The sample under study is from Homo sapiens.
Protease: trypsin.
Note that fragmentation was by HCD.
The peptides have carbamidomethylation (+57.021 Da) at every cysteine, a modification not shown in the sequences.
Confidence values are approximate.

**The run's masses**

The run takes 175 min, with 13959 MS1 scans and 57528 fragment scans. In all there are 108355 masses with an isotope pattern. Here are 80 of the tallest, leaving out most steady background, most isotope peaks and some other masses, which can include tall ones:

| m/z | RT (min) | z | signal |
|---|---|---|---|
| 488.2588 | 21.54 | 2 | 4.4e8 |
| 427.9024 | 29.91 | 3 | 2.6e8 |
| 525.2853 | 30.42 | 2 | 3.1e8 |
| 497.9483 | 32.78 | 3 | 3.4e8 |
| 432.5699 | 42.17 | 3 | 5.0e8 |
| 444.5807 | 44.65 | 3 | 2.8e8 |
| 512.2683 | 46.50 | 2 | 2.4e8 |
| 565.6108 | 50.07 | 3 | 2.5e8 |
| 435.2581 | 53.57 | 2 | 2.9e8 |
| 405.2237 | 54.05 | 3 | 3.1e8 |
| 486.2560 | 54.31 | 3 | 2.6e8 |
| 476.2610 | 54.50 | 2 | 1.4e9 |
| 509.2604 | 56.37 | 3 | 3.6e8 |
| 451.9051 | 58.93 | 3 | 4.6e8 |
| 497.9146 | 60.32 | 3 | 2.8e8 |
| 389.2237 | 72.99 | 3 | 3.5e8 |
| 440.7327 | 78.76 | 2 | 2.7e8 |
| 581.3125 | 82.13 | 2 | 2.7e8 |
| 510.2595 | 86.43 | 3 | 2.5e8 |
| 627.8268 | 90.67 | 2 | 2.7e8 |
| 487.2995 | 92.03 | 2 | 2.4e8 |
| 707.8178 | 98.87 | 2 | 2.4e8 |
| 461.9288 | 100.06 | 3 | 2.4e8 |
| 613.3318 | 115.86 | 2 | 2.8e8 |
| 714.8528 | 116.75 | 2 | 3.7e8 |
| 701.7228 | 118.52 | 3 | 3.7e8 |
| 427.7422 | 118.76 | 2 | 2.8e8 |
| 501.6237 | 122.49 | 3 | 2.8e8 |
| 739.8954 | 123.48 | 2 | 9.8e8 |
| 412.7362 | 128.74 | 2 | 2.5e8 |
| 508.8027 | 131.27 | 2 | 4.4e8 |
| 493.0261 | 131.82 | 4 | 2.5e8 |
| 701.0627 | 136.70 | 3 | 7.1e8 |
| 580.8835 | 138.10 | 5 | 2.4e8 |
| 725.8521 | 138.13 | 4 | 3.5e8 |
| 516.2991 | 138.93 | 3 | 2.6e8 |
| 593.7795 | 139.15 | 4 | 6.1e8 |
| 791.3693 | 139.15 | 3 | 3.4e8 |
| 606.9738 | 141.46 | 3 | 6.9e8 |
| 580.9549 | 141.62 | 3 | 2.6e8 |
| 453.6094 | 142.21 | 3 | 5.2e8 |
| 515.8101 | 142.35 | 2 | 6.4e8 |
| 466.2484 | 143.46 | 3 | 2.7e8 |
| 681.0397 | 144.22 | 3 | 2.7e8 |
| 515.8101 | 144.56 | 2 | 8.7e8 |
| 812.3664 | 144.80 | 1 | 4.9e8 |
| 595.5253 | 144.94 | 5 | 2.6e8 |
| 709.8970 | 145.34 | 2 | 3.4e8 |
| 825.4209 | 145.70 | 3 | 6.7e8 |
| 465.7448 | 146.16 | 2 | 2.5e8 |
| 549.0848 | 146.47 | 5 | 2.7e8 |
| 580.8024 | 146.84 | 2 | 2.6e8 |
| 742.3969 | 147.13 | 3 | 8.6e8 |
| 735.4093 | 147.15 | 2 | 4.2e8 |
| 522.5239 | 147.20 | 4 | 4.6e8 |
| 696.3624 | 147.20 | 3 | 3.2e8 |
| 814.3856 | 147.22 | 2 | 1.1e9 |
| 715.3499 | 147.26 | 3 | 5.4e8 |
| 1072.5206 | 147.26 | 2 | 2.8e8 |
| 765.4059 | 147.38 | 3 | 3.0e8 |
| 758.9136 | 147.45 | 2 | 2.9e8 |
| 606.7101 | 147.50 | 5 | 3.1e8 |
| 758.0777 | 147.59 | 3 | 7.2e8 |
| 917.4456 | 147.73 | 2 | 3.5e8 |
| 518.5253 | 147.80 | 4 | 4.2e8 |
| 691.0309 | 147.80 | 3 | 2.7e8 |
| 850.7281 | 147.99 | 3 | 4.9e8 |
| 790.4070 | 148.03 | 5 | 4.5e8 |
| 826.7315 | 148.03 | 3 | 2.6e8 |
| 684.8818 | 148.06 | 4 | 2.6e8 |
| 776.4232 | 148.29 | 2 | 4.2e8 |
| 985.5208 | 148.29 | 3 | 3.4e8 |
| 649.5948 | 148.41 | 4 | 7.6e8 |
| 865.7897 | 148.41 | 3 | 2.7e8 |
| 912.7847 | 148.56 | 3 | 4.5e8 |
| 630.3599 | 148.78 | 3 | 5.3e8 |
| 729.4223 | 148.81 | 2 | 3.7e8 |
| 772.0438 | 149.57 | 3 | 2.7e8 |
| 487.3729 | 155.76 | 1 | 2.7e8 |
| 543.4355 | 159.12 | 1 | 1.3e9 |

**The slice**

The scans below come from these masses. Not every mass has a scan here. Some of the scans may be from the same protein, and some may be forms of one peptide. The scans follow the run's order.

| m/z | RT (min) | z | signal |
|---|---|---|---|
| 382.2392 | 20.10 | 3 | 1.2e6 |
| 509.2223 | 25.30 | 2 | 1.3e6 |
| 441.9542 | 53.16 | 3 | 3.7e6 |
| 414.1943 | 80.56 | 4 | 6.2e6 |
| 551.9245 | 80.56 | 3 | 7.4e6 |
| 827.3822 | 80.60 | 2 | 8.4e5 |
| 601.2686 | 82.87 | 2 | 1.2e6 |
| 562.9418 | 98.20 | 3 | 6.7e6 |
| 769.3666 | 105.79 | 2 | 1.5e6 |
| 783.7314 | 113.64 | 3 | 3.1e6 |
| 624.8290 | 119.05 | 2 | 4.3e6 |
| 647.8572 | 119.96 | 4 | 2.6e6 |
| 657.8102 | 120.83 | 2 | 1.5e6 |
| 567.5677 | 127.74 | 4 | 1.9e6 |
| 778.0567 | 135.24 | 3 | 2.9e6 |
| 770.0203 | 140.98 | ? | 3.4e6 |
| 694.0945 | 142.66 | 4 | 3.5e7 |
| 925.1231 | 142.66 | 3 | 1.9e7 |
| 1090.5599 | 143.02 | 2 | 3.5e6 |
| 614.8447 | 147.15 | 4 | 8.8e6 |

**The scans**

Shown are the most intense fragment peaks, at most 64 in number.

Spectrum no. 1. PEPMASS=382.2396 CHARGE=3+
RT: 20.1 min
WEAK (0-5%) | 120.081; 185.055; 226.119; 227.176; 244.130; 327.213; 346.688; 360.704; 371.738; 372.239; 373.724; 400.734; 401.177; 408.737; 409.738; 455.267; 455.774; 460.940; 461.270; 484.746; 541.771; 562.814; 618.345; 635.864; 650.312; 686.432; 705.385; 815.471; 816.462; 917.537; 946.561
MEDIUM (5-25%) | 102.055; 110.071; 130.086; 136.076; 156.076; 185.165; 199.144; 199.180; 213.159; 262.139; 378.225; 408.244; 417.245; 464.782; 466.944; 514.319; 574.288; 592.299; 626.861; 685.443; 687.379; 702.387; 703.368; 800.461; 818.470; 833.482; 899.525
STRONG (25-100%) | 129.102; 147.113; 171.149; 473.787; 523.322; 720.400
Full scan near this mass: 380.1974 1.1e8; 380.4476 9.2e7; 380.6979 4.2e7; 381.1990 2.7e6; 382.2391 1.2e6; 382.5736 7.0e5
Labelled peaks: 147.11 = y1 +K | 262.14 = y2 +D | 720.40 = y6 | 360.70 = y6++ | 833.48 = y7 +I | 417.25 = y7++ | 946.56 = y8 +L | 473.79 = y8++ | 523.32 = y9++ +V | 199.14 = b2 +VV | 129.10 = y1-H2O | 130.09 = y1-NH3 | 244.13 = y2-H2O | 702.39 = y6-H2O | 703.37 = y6-NH3 | 815.47 = y7-H2O | 816.46 = y7-NH3 | 408.24 = y7-H2O++ | 464.78 = y8-H2O++ | 514.32 = y9-H2O++ | 171.15 = a2 | 185.17 = int. VL-CO | 199.18 = int. LI-CO | 213.16 = int. VL | 227.18 = int. LI
Peptide candidates:
#1 VVLISRSKDK 99%

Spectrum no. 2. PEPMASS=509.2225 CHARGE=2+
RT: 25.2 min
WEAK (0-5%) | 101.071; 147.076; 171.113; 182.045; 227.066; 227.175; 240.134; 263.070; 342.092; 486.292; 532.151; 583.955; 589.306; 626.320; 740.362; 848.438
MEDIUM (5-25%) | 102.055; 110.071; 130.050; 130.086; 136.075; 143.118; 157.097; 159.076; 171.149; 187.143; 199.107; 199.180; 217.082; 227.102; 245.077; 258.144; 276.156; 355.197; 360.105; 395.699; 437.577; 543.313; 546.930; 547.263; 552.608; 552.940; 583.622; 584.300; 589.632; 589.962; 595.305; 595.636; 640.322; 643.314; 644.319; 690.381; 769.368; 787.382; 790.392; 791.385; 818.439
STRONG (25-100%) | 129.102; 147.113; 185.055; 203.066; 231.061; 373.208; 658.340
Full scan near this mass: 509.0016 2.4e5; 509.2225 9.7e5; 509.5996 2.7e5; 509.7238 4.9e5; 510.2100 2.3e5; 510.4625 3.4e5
Labelled peaks: 147.11 = y1 +K | 276.16 = y2 +E | 373.21 = y3 +P | 486.29 = y4 +L | 543.31 = y5 +G | 658.34 = y6 +D | 787.38 = y7 +E | 231.06 = b2 +DD | 360.11 = b3 +E | 532.15 = b5 +DG | 129.10 = y1-H2O | 130.09 = y1-NH3 | 258.14 = y2-H2O | 355.20 = y3-H2O | 769.37 = y7-H2O | 342.09 = b3-H2O | 203.07 = a2 | 143.12 = int. GL-CO | 171.11 = int. GL | 199.11 = int. PE-CO | 217.08 = int. DE-CO | 227.07 = int. DE-H2O | 227.10 = int. PE | 245.08 = int. DE | 102.06 = E immonium
Peptide candidates:
#1 DDEDGLPEK 99%

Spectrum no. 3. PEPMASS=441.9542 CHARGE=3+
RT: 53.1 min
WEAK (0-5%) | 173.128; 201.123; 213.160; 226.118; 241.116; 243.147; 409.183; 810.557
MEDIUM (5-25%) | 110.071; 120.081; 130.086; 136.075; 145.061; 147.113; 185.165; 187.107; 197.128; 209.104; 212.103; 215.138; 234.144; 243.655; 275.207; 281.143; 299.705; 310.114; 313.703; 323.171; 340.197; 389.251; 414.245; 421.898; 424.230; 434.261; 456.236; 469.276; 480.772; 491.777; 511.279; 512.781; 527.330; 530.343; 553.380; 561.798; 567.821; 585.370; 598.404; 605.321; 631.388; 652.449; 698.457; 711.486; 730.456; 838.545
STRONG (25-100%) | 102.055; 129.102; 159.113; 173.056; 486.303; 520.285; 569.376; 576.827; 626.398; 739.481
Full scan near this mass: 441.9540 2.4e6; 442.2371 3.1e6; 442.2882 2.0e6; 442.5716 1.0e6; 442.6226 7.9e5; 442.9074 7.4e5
Labelled peaks: 147.11 = y1 +K | 275.21 = y2 +K | 389.25 = y3 +N | 486.30 = y4 +P | 243.66 = y4++ | 585.37 = y5 +V | 698.46 = y6 +L | 569.38 = y10++ | 187.11 = b2 +SV | 414.25 = b4 +AR | 527.33 = b5 +I | 626.40 = b6 +V | 313.70 = b6++ | 739.48 = b7 +L | 838.55 = b8 +V | 129.10 = y1-H2O | 130.09 = y1-NH3 | 469.28 = y4-NH3 | 159.11 = a2 | 598.40 = a6 | 711.49 = a7 | 810.56 = a8 | 185.17 = int. IV-CO | 197.13 = int. VP | 212.10 = int. PN | 213.16 = int. IV | 243.15 = int. NK | 340.20 = int. PNK
Peptide candidates:
#1 SVARIVLVPNKK 99%

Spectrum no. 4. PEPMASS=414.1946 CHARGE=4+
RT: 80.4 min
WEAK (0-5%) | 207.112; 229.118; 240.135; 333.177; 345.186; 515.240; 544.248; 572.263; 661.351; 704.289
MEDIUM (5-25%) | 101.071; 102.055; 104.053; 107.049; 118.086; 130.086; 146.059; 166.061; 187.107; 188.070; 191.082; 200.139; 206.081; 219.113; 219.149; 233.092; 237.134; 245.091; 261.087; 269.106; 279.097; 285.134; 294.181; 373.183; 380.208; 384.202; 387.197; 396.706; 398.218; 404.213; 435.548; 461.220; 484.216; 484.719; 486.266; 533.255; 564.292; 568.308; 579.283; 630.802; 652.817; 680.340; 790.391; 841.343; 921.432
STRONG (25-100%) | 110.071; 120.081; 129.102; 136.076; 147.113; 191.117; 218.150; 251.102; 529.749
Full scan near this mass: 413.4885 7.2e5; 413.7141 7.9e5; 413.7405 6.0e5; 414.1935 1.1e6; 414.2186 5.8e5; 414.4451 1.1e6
Labelled peaks: 147.11 = y1 +K | 218.15 = y2 +A | 333.18 = y3 +D | 404.21 = y4 +A | 533.26 = y5 +E | 661.35 = y6 +K | 790.39 = y7 +E | 921.43 = y8 +M | 461.22 = y8++ | 529.75 = y9++ +H | 579.28 = y10++ +V | 652.82 = y11++ +F | 435.55 = y11+++ | 279.10 = b2 +DY | 129.10 = y1-H2O | 130.09 = y1-NH3 | 200.14 = y2-H2O | 515.24 = y5-H2O | 261.09 = b2-H2O | 251.10 = a2 | 191.12 = int. AF-CO | 219.11 = int. AF | 237.13 = int. VH | 269.11 = int. HM | 384.20 = int. FVH | 102.06 = E immonium | 104.05 = M immonium | 110.07 = H immonium | 120.08 = F immonium | 136.08 = Y immonium
Peptide candidates:
#1 DYAFVHMEKEADAK 99%

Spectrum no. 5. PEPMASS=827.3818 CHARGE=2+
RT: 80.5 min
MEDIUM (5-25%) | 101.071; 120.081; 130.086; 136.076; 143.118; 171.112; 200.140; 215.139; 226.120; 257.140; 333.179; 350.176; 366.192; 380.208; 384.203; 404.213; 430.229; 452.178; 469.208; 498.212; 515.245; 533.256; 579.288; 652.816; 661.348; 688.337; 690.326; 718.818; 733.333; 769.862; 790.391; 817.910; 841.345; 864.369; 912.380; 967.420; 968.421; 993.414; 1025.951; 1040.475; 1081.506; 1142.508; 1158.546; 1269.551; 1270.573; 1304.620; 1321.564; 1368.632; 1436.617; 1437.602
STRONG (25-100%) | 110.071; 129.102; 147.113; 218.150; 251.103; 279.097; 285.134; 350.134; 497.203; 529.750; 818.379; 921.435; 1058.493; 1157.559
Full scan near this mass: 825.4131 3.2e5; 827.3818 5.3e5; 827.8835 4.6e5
Same neutral mass as scan 4, in a different charge state and at about the same time. Shared peaks include that scan's y4, y5, y6, y7, y8, y9++, y10++ and y11++.
Labelled peaks: 147.11 = y1 +K | 218.15 = y2 +A | 333.18 = y3 +D | 404.21 = y4 +A | 533.26 = y5 +E | 661.35 = y6 +K | 790.39 = y7 +E | 921.44 = y8 +M | 1058.49 = y9 +H | 529.75 = y9++ | 1157.56 = y10 +V | 579.29 = y10++ | 1304.62 = y11 +F | 652.82 = y11++ | 688.34 = y12++ +A | 769.86 = y13++ +Y | 279.10 = b2 +DY | 350.13 = b3 +A | 497.20 = b4 +F | 733.33 = b6 +VH | 864.37 = b7 +M | 993.41 = b8 +E | 1436.62 = b12 | 718.82 = b12++ | 129.10 = y1-H2O | 130.09 = y1-NH3 | 200.14 = y2-H2O | 515.25 = y5-H2O | 1040.48 = y9-H2O | 251.10 = a2 | 469.21 = a4 | 818.38 = precursor-H2O++ | 384.20 = int. FVH | 110.07 = H immonium | 120.08 = F immonium | 136.08 = Y immonium
Peptide candidates:
#1 DYAFVHMEKEADAK 99%

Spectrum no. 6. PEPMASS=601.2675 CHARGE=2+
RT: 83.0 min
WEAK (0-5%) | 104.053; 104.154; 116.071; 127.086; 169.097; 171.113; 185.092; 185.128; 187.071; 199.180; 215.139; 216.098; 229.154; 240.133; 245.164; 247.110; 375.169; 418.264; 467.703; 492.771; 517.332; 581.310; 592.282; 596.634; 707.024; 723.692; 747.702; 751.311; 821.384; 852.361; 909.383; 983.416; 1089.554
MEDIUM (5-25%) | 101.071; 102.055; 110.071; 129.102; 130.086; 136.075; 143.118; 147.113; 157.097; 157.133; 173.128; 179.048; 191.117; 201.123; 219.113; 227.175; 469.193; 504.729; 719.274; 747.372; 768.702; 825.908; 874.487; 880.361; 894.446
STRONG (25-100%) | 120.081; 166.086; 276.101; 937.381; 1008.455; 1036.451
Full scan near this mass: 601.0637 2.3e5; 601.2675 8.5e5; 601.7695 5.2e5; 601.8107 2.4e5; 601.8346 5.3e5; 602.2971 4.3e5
Labelled peaks: 166.09 = y1 +F | 983.42 = y8 | 219.11 = b2 +AF | 751.31 = b6 | 880.36 = b7 +E | 937.38 = b8 +G | 469.19 = b8++ | 1036.45 = b9 +V | 191.12 = a2 | 852.36 = a7 | 909.38 = a8 | 1008.46 = a9 | 102.06 = E immonium | 120.08 = F immonium
Peptide candidates:
#1 AFERCSEGVF 95%

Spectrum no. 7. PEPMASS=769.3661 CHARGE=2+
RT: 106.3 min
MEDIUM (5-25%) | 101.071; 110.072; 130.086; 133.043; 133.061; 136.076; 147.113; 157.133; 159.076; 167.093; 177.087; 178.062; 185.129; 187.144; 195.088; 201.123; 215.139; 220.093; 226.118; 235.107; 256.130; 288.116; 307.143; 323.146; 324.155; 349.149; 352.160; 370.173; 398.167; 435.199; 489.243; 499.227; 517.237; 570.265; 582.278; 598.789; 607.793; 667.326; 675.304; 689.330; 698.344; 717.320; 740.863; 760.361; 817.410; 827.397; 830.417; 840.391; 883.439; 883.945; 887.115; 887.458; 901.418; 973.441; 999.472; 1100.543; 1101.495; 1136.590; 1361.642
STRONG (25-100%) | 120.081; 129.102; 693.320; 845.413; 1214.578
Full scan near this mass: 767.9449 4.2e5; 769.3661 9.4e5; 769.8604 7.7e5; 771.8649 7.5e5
Labelled peaks: 177.09 = y2 +SA | 324.16 = y3 +F | 693.32 = y8 | 840.39 = y9 +F | 698.34 = b8 | 845.41 = b9 +F | 1100.54 = b12 +PGT | 1214.58 = b14 +GG | 607.79 = b14++ | 1361.64 = b15 +F | 159.08 = y2-H2O | 675.30 = y8-H2O | 827.40 = b9-H2O | 598.79 = b14-H2O++ | 760.36 = precursor-H2O++ | 226.12 = int. PGA | 235.11 = int. FS | 256.13 = int. PGT | 288.12 = int. DTA | 349.15 = int. GGFS | 370.17 = int. PGTGG | 398.17 = int. PGAGD | 517.24 = int. PGTGGF | 120.08 = F immonium
Peptide candidates:
#1 KPGAGDTAFPGTGGFSA 90%

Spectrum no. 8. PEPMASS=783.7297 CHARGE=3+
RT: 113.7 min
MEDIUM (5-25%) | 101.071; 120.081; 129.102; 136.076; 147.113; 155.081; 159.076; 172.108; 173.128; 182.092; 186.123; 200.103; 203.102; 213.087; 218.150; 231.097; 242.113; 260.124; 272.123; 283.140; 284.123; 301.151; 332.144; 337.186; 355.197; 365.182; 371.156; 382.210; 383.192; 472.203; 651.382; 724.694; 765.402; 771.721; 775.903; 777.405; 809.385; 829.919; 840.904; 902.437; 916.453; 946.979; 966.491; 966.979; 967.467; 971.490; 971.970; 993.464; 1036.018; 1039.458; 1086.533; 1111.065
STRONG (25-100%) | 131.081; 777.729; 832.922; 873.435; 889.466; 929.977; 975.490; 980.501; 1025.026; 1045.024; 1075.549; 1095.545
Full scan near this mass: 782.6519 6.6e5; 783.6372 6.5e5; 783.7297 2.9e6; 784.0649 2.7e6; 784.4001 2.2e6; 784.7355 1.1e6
Labelled peaks: 147.11 = y1 +K | 218.15 = y2 +A | 651.38 = y6 | 775.90 = y14++ | 832.92 = y15++ +N | 889.47 = y16++ +I | 946.98 = y17++ +D | 975.49 = y18++ +G | 1025.03 = y19++ +V | 1075.55 = y20++ +T | 1111.07 = y21++ +A | 200.10 = b2 +QA | 301.15 = b3 +T | 129.10 = y1-H2O | 966.49 = y18-H2O++ | 966.98 = y18-NH3++ | 182.09 = b2-H2O | 283.14 = b3-H2O | 284.12 = b3-NH3 | 382.21 = b4-H2O | 383.19 = b4-NH3 | 840.90 = b16-H2O++ | 993.46 = b19-H2O++ | 101.07 = a1 | 172.11 = a2 | 777.73 = precursor-H2O+++ | 131.08 = int. TG-CO | 155.08 = int. PG | 159.08 = int. TG | 186.12 = int. GK | 203.10 = int. TE-CO | 213.09 = int. TE-H2O | 231.10 = int. TE | 272.12 = int. VGD | 120.08 = F immonium
Peptide candidates:
#1 QATVGDINTERPGMLDFTGKAK 99%

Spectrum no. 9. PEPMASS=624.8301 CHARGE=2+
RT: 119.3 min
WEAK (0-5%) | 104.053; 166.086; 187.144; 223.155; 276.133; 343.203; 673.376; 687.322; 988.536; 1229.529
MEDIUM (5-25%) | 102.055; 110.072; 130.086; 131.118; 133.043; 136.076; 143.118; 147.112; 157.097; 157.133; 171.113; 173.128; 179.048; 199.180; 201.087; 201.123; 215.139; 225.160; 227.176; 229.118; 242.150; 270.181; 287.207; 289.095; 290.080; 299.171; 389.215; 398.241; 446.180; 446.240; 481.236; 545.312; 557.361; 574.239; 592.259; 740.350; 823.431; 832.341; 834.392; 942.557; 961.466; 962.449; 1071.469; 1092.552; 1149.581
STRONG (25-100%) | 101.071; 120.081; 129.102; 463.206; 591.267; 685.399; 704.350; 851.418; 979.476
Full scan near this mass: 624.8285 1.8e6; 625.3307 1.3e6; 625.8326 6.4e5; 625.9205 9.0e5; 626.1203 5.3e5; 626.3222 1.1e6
Labelled peaks: 179.05 = y1 +C | 463.21 = y3 +RQ | 591.27 = y4 +Q | 704.35 = y5 +L | 851.42 = y6 +F | 979.48 = y7 +Q | 1092.55 = y8 +L | 1149.58 = y9 +G | 157.10 = b2 +VG | 270.18 = b3 +L | 398.24 = b4 +Q | 545.31 = b5 +F | 942.56 = b8 +LQR | 289.10 = y2-H2O | 290.08 = y2-NH3 | 446.18 = y3-NH3 | 574.24 = y4-NH3 | 687.32 = y5-NH3 | 834.39 = y6-NH3 | 962.45 = y7-NH3 | 129.10 = a2 | 143.12 = int. GL-CO | 171.11 = int. GL | 242.15 = int. LQ | 276.13 = int. QF | 299.17 = int. GLQ | 389.22 = int. LQF | 446.24 = int. GLQF | 101.07 = Q immonium | 120.08 = F immonium | 133.04 = C(cam) immonium
Peptide candidates:
#1 VGLQFLQRQC 99%

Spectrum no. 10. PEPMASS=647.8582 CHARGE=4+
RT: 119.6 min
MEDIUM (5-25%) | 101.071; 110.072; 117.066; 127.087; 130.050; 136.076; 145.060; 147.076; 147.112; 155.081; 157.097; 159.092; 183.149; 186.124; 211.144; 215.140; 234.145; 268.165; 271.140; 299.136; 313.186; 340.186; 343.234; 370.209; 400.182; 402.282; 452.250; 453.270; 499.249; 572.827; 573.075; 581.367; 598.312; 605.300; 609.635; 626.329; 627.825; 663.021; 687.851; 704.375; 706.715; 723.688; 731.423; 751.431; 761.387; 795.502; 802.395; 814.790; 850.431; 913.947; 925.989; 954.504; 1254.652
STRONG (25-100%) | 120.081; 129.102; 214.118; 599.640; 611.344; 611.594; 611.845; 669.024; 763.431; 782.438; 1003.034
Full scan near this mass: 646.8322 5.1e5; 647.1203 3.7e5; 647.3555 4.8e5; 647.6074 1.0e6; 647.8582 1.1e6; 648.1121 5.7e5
Labelled peaks: 147.11 = y1 +K | 402.28 = y3 +VR | 751.43 = y6 +HPD | 704.38 = y12++ | 925.99 = y17++ | 954.50 = y18++ +G | 1003.03 = y19++ +P | 669.02 = y19+++ | 706.72 = y20+++ +L | 157.10 = b2 +GV | 370.21 = b4 +VN | 452.25 = b5-NH3 | 129.10 = a2 | 268.17 = int. LPG | 299.14 = int. PGSG | 313.19 = int. VVN | 499.25 = int. PGSGSL | 101.07 = Q immonium | 110.07 = H immonium
Peptide candidates:
#1 GVVNVLPGSGSLVGQRLSDHPDVRK picked at isotope +2 90%

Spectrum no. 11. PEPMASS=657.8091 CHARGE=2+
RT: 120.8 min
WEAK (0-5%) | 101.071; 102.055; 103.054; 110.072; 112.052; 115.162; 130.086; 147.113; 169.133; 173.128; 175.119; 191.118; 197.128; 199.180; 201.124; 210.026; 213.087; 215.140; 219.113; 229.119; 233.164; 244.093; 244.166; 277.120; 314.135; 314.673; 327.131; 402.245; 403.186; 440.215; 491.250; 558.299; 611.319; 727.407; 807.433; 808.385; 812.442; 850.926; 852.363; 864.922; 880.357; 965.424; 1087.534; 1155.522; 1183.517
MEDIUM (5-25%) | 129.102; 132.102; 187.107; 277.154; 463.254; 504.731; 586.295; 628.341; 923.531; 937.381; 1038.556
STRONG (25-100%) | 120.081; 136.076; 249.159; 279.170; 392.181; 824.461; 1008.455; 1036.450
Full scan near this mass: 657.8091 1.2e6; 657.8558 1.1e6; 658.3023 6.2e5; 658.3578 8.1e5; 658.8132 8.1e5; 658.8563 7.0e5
Against scan 6, the neutral mass is about 113.08 Da heavier. The peaks in common include that scan's b2, b7, b8 and b9. Shifted by that mass: that scan's y1 to 279.17 (y2 here).
Labelled peaks: 132.10 = y1 +L | 279.17 = y2 +F | 219.11 = b2 +AF | 880.36 = b7 | 937.38 = b8 +G | 1036.45 = b9 +V | 1183.52 = b10 +F | 191.12 = a2 | 852.36 = a7 | 1008.46 = a9 | 1155.52 = a10 | 102.06 = E immonium | 120.08 = F immonium
Peptide candidates:
#1 AFERCSEGVFL 98%

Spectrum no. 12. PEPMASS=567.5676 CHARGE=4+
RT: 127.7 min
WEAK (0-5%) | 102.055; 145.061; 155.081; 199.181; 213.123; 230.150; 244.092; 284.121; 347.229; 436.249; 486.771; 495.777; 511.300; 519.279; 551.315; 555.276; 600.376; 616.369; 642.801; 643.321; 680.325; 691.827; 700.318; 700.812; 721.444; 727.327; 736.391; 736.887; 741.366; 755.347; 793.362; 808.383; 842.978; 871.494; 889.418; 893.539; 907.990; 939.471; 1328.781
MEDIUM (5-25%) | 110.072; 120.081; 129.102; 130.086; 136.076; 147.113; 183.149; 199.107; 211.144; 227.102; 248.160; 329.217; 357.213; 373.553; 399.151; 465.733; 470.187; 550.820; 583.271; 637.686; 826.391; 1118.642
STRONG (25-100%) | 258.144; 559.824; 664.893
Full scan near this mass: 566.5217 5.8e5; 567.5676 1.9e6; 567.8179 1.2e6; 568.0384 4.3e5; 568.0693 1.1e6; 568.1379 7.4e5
Labelled peaks: 147.11 = y1 +K | 248.16 = y2 +T | 347.23 = y3 +V | 600.38 = y6 +PGV | 893.54 = y8 +HR | 511.30 = y10++ +GA | 1118.64 = y11 +P | 559.82 = y11++ | 373.55 = y11+++ | 616.37 = y12++ +I | 1328.78 = y13 +P | 664.89 = y13++ | 842.98 = y17++ | 637.69 = y19+++ +PE | 145.06 = b2 +SG | 258.14 = b3 +L | 357.21 = b4 +V | 826.39 = b9 | 939.47 = b10 +L | 129.10 = y1-H2O | 130.09 = y1-NH3 | 329.22 = y3-H2O | 550.82 = y11-H2O++ | 551.32 = y11-NH3++ | 808.38 = b9-H2O | 230.15 = a3 | 155.08 = int. PG | 183.15 = int. LP-CO | 199.11 = int. PE-CO | 211.14 = int. LP | 227.10 = int. PE | 244.09 = int. GDA | 399.15 = int. PEGD | 470.19 = int. PEGDA | 519.28 = int. PGAHR | 583.27 = int. PEGDAL | 102.06 = E immonium | 110.07 = H immonium
Peptide candidates:
#1 SGLVPEGDALPIPGAHRPGVVTK 99%

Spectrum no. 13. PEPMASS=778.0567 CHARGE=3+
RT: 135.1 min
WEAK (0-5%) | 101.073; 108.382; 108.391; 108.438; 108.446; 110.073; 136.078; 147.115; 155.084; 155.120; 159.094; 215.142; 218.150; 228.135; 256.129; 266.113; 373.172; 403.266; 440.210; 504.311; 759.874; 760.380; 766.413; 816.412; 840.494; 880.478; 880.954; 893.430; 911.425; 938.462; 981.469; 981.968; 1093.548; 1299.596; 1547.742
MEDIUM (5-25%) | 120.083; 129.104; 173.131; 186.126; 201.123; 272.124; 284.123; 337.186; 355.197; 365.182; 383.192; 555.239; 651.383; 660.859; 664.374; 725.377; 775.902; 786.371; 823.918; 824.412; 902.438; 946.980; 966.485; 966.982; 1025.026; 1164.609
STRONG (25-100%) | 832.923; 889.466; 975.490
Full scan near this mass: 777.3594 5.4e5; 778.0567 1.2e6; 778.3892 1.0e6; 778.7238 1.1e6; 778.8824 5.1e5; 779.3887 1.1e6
Relative to scan 8, the neutral mass is about 17.02 Da lighter. Shared peaks include scan 8's y2, y6, y14++, y15++, y16++, y17++, y18++ and y19++. Moved by the same mass: scan 8's b3 to 284.12.
Labelled peaks: 147.12 = y1 +K | 218.15 = y2 +A | 403.27 = y4 +GK | 504.31 = y5 +T | 651.38 = y6 +F | 766.41 = y7 +D | 1164.61 = y11 | 660.86 = y12++ +R | 725.38 = y13++ +E | 775.90 = y14++ +T | 832.92 = y15++ +N | 889.47 = y16++ +I | 946.98 = y17++ +D | 975.49 = y18++ +G | 1025.03 = y19++ +V | 284.12 = b3 +(-17.03)-QAT | 383.19 = b4 +V | 440.21 = b5 +G | 555.24 = b6 +D | 201.12 = y2-NH3 | 823.92 = y15-H2O++ | 824.41 = y15-NH3++ | 880.95 = y16-NH3++ | 938.46 = y17-NH3++ | 966.49 = y18-H2O++ | 966.98 = y18-NH3++ | 266.11 = b3-H2O | 365.18 = b4-H2O | 155.08 = a2 | 256.13 = a3 | 355.20 = a4 | 228.14 = int. IN | 272.12 = int. VGD | 373.17 = int. TVGD | 120.08 = F immonium
Peptide candidates:
#1 (-17.03)-QATVGDINTERPGMLDFTGKAK 99%

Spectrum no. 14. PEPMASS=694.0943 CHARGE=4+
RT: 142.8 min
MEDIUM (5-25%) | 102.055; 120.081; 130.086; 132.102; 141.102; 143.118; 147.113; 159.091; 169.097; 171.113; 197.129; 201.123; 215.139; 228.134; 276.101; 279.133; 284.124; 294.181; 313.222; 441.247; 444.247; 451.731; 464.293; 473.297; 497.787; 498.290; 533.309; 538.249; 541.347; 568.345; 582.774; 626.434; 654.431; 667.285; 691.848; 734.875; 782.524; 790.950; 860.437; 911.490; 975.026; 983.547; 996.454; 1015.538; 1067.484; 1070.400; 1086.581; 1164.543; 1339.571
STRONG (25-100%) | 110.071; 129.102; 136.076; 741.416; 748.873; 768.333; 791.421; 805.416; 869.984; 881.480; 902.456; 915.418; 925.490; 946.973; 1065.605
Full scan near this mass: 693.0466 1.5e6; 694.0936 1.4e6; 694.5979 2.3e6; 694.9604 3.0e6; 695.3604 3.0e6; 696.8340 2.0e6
Labelled peaks: 147.11 = y1 +K | 294.18 = y2 +F | 538.25 = y4 +DE | 667.29 = y5 +E | 768.33 = y6 +T | 996.45 = y8 +DI | 1067.48 = y9 +A | 1164.54 = y10 +P | 582.77 = y10++ | 691.85 = b11++ | 748.87 = b12++ +N | 805.42 = b13++ +L | 946.97 = b16++ +PAD | 129.10 = y1-H2O | 130.09 = y1-NH3 | 284.12 = int. PAD | 102.06 = E immonium | 120.08 = F immonium | 136.08 = Y immonium
Peptide candidates:
#1 TYTQRCRLFVGNLPADITEDEFK 99%

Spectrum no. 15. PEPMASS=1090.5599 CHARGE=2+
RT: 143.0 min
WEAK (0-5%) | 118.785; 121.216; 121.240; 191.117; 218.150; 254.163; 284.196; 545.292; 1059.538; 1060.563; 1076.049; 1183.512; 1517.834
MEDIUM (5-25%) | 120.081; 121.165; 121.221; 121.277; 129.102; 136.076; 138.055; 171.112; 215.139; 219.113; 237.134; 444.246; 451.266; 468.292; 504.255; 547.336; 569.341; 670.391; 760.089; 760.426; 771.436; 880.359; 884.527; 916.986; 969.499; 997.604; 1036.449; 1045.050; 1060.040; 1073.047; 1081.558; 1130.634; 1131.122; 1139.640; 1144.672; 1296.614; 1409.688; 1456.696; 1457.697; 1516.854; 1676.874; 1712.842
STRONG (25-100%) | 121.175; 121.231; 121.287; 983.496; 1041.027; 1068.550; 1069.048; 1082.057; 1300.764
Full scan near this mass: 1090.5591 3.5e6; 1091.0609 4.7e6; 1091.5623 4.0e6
Relative to scan 11, the neutral mass is about 865.50 Da heavier. Recurring here: that scan's b2, b7, b9 and b10. Shifted by that mass: scan 11's y1 to 997.60 (y9 here), y2 to 1144.67 (y10 here).
Labelled peaks: 215.14 = y2 +PV | 468.29 = y4 +PR | 569.34 = y5 +T | 670.39 = y6 +T | 771.44 = y7 +T | 884.53 = y8 +L | 997.60 = y9 +L | 1144.67 = y10 +F | 1300.76 = y12 +GV | 1516.85 = y14 +SE | 1676.87 = y15 +C | 916.99 = y16++ +R | 219.11 = b2 +AF | 504.26 = b4 +ER | 880.36 = b7 +CSE | 1036.45 = b9 +GV | 1183.51 = b10 +F | 1296.61 = b11 +L | 1409.69 = b12 +L | 1712.84 = b15 +TTT | 983.50 = b17++ +PR | 451.27 = y4-NH3 | 191.12 = a2 | 1081.56 = precursor-H2O++ | 1082.06 = precursor-NH3++ | 120.08 = F immonium
Peptide candidates:
#1 AFERCSEGVFLLTTTPRPV 99%

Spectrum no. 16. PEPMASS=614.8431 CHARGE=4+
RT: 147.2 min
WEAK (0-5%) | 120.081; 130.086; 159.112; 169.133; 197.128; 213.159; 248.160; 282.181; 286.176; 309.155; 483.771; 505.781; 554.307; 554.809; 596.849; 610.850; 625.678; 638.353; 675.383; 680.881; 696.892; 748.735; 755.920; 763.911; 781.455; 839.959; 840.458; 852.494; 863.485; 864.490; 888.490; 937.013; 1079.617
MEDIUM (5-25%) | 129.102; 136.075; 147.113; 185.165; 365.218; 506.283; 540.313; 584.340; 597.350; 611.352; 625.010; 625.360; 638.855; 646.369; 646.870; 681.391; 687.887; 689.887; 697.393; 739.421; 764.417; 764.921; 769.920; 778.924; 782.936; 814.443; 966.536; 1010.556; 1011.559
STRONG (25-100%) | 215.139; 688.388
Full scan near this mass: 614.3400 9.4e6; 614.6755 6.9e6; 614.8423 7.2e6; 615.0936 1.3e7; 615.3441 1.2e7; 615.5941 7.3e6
Labelled peaks: 147.11 = y1 +K | 248.16 = y2 +T | 781.46 = y6 | 852.49 = y7 +A | 966.54 = y8 +N | 483.77 = y8++ | 1079.62 = y9 +L | 540.31 = y9++ | 596.85 = y10++ +L | 625.36 = y11++ +G | 689.89 = y12++ +E | 739.42 = y13++ +V | 782.94 = y14++ +S | 839.96 = y15++ +N | 888.49 = y16++ +P | 937.01 = y17++ +P | 625.01 = y17+++ | 748.74 = y20+++ +KDQ | 213.16 = b2 +VL | 584.34 = b5 +KDQ | 681.39 = b6 +P | 129.10 = y1-H2O | 130.09 = y1-NH3 | 680.88 = y12-H2O++ | 185.17 = a2 | 309.16 = int. PPN | 136.08 = Y immonium | 840.46 = y15++ isotope
Peptide candidates:
#1 VLKDQPPNSVEGLLNALRYTTK 99%

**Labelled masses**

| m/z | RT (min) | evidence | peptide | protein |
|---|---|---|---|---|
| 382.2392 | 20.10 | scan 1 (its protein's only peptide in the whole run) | VVLISRSKDK | HSD17B12 (rests on one peptide) |
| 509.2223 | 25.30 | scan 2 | DDEDGLPEK | SFPQ (or a close relative) |
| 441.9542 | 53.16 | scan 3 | SVARIVLVPNKK | CYP27A1 |
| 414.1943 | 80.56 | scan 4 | DYAFVHMEKEADAK | RBM14 |
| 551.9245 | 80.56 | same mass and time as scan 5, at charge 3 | DYAFVHMEKEADAK | RBM14 |
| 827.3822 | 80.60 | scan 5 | DYAFVHMEKEADAK | RBM14 |
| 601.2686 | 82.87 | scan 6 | AFERCSEGVF | SFPQ |
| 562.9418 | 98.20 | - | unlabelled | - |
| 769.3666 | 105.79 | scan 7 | KPGAGDTAFPGTGGFSA | RBM14 |
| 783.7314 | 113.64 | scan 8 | QATVGDINTERPGMLDFTGKAK | DBI |
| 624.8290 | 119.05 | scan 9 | VGLQFLQRQC | CYP27A1 |
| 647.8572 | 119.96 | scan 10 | GVVNVLPGSGSLVGQRLSDHPDVRK picked at isotope +2 | ALDH1L1 |
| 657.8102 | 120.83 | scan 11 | AFERCSEGVFL | SFPQ |
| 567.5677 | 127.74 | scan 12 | SGLVPEGDALPIPGAHRPGVVTK | ALDH1L1 |
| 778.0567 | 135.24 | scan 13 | (-17.03)-QATVGDINTERPGMLDFTGKAK | DBI |
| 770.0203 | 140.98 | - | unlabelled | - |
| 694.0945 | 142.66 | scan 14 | TYTQRCRLFVGNLPADITEDEFK | SFPQ |
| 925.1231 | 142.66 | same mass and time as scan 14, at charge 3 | TYTQRCRLFVGNLPADITEDEFK | SFPQ |
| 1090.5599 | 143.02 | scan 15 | AFERCSEGVFLLTTTPRPV | SFPQ |
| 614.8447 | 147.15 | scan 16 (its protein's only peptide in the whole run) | VLKDQPPNSVEGLLNALRYTTK | CYRIB (rests on one peptide) |

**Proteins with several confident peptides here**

- Scans 2, 6, 11, 14 and 15: 5 peptides of Splicing factor, proline- and glutamine-rich (SFPQ, P23246). These scans cover residues 292-314, 427-445 and 454-462 of its 707 residues. 1 of the peptides could also come from a close relative.
- Scans 3 and 9: 2 peptides of Sterol 26-hydroxylase, mitochondrial (CYP27A1, Q02318). These scans cover residues 510-531 of its 531 residues.
- Scans 4, 5 and 7: 2 peptides of RNA-binding protein 14 (RBM14, Q96PK6). These scans cover residues 113-126 and 167-183 of its 669 residues.
- Scans 10 and 12: 2 peptides of Cytosolic 10-formyltetrahydrofolate dehydrogenase (ALDH1L1, O75891). These scans cover residues 252-274 and 621-645 of its 902 residues.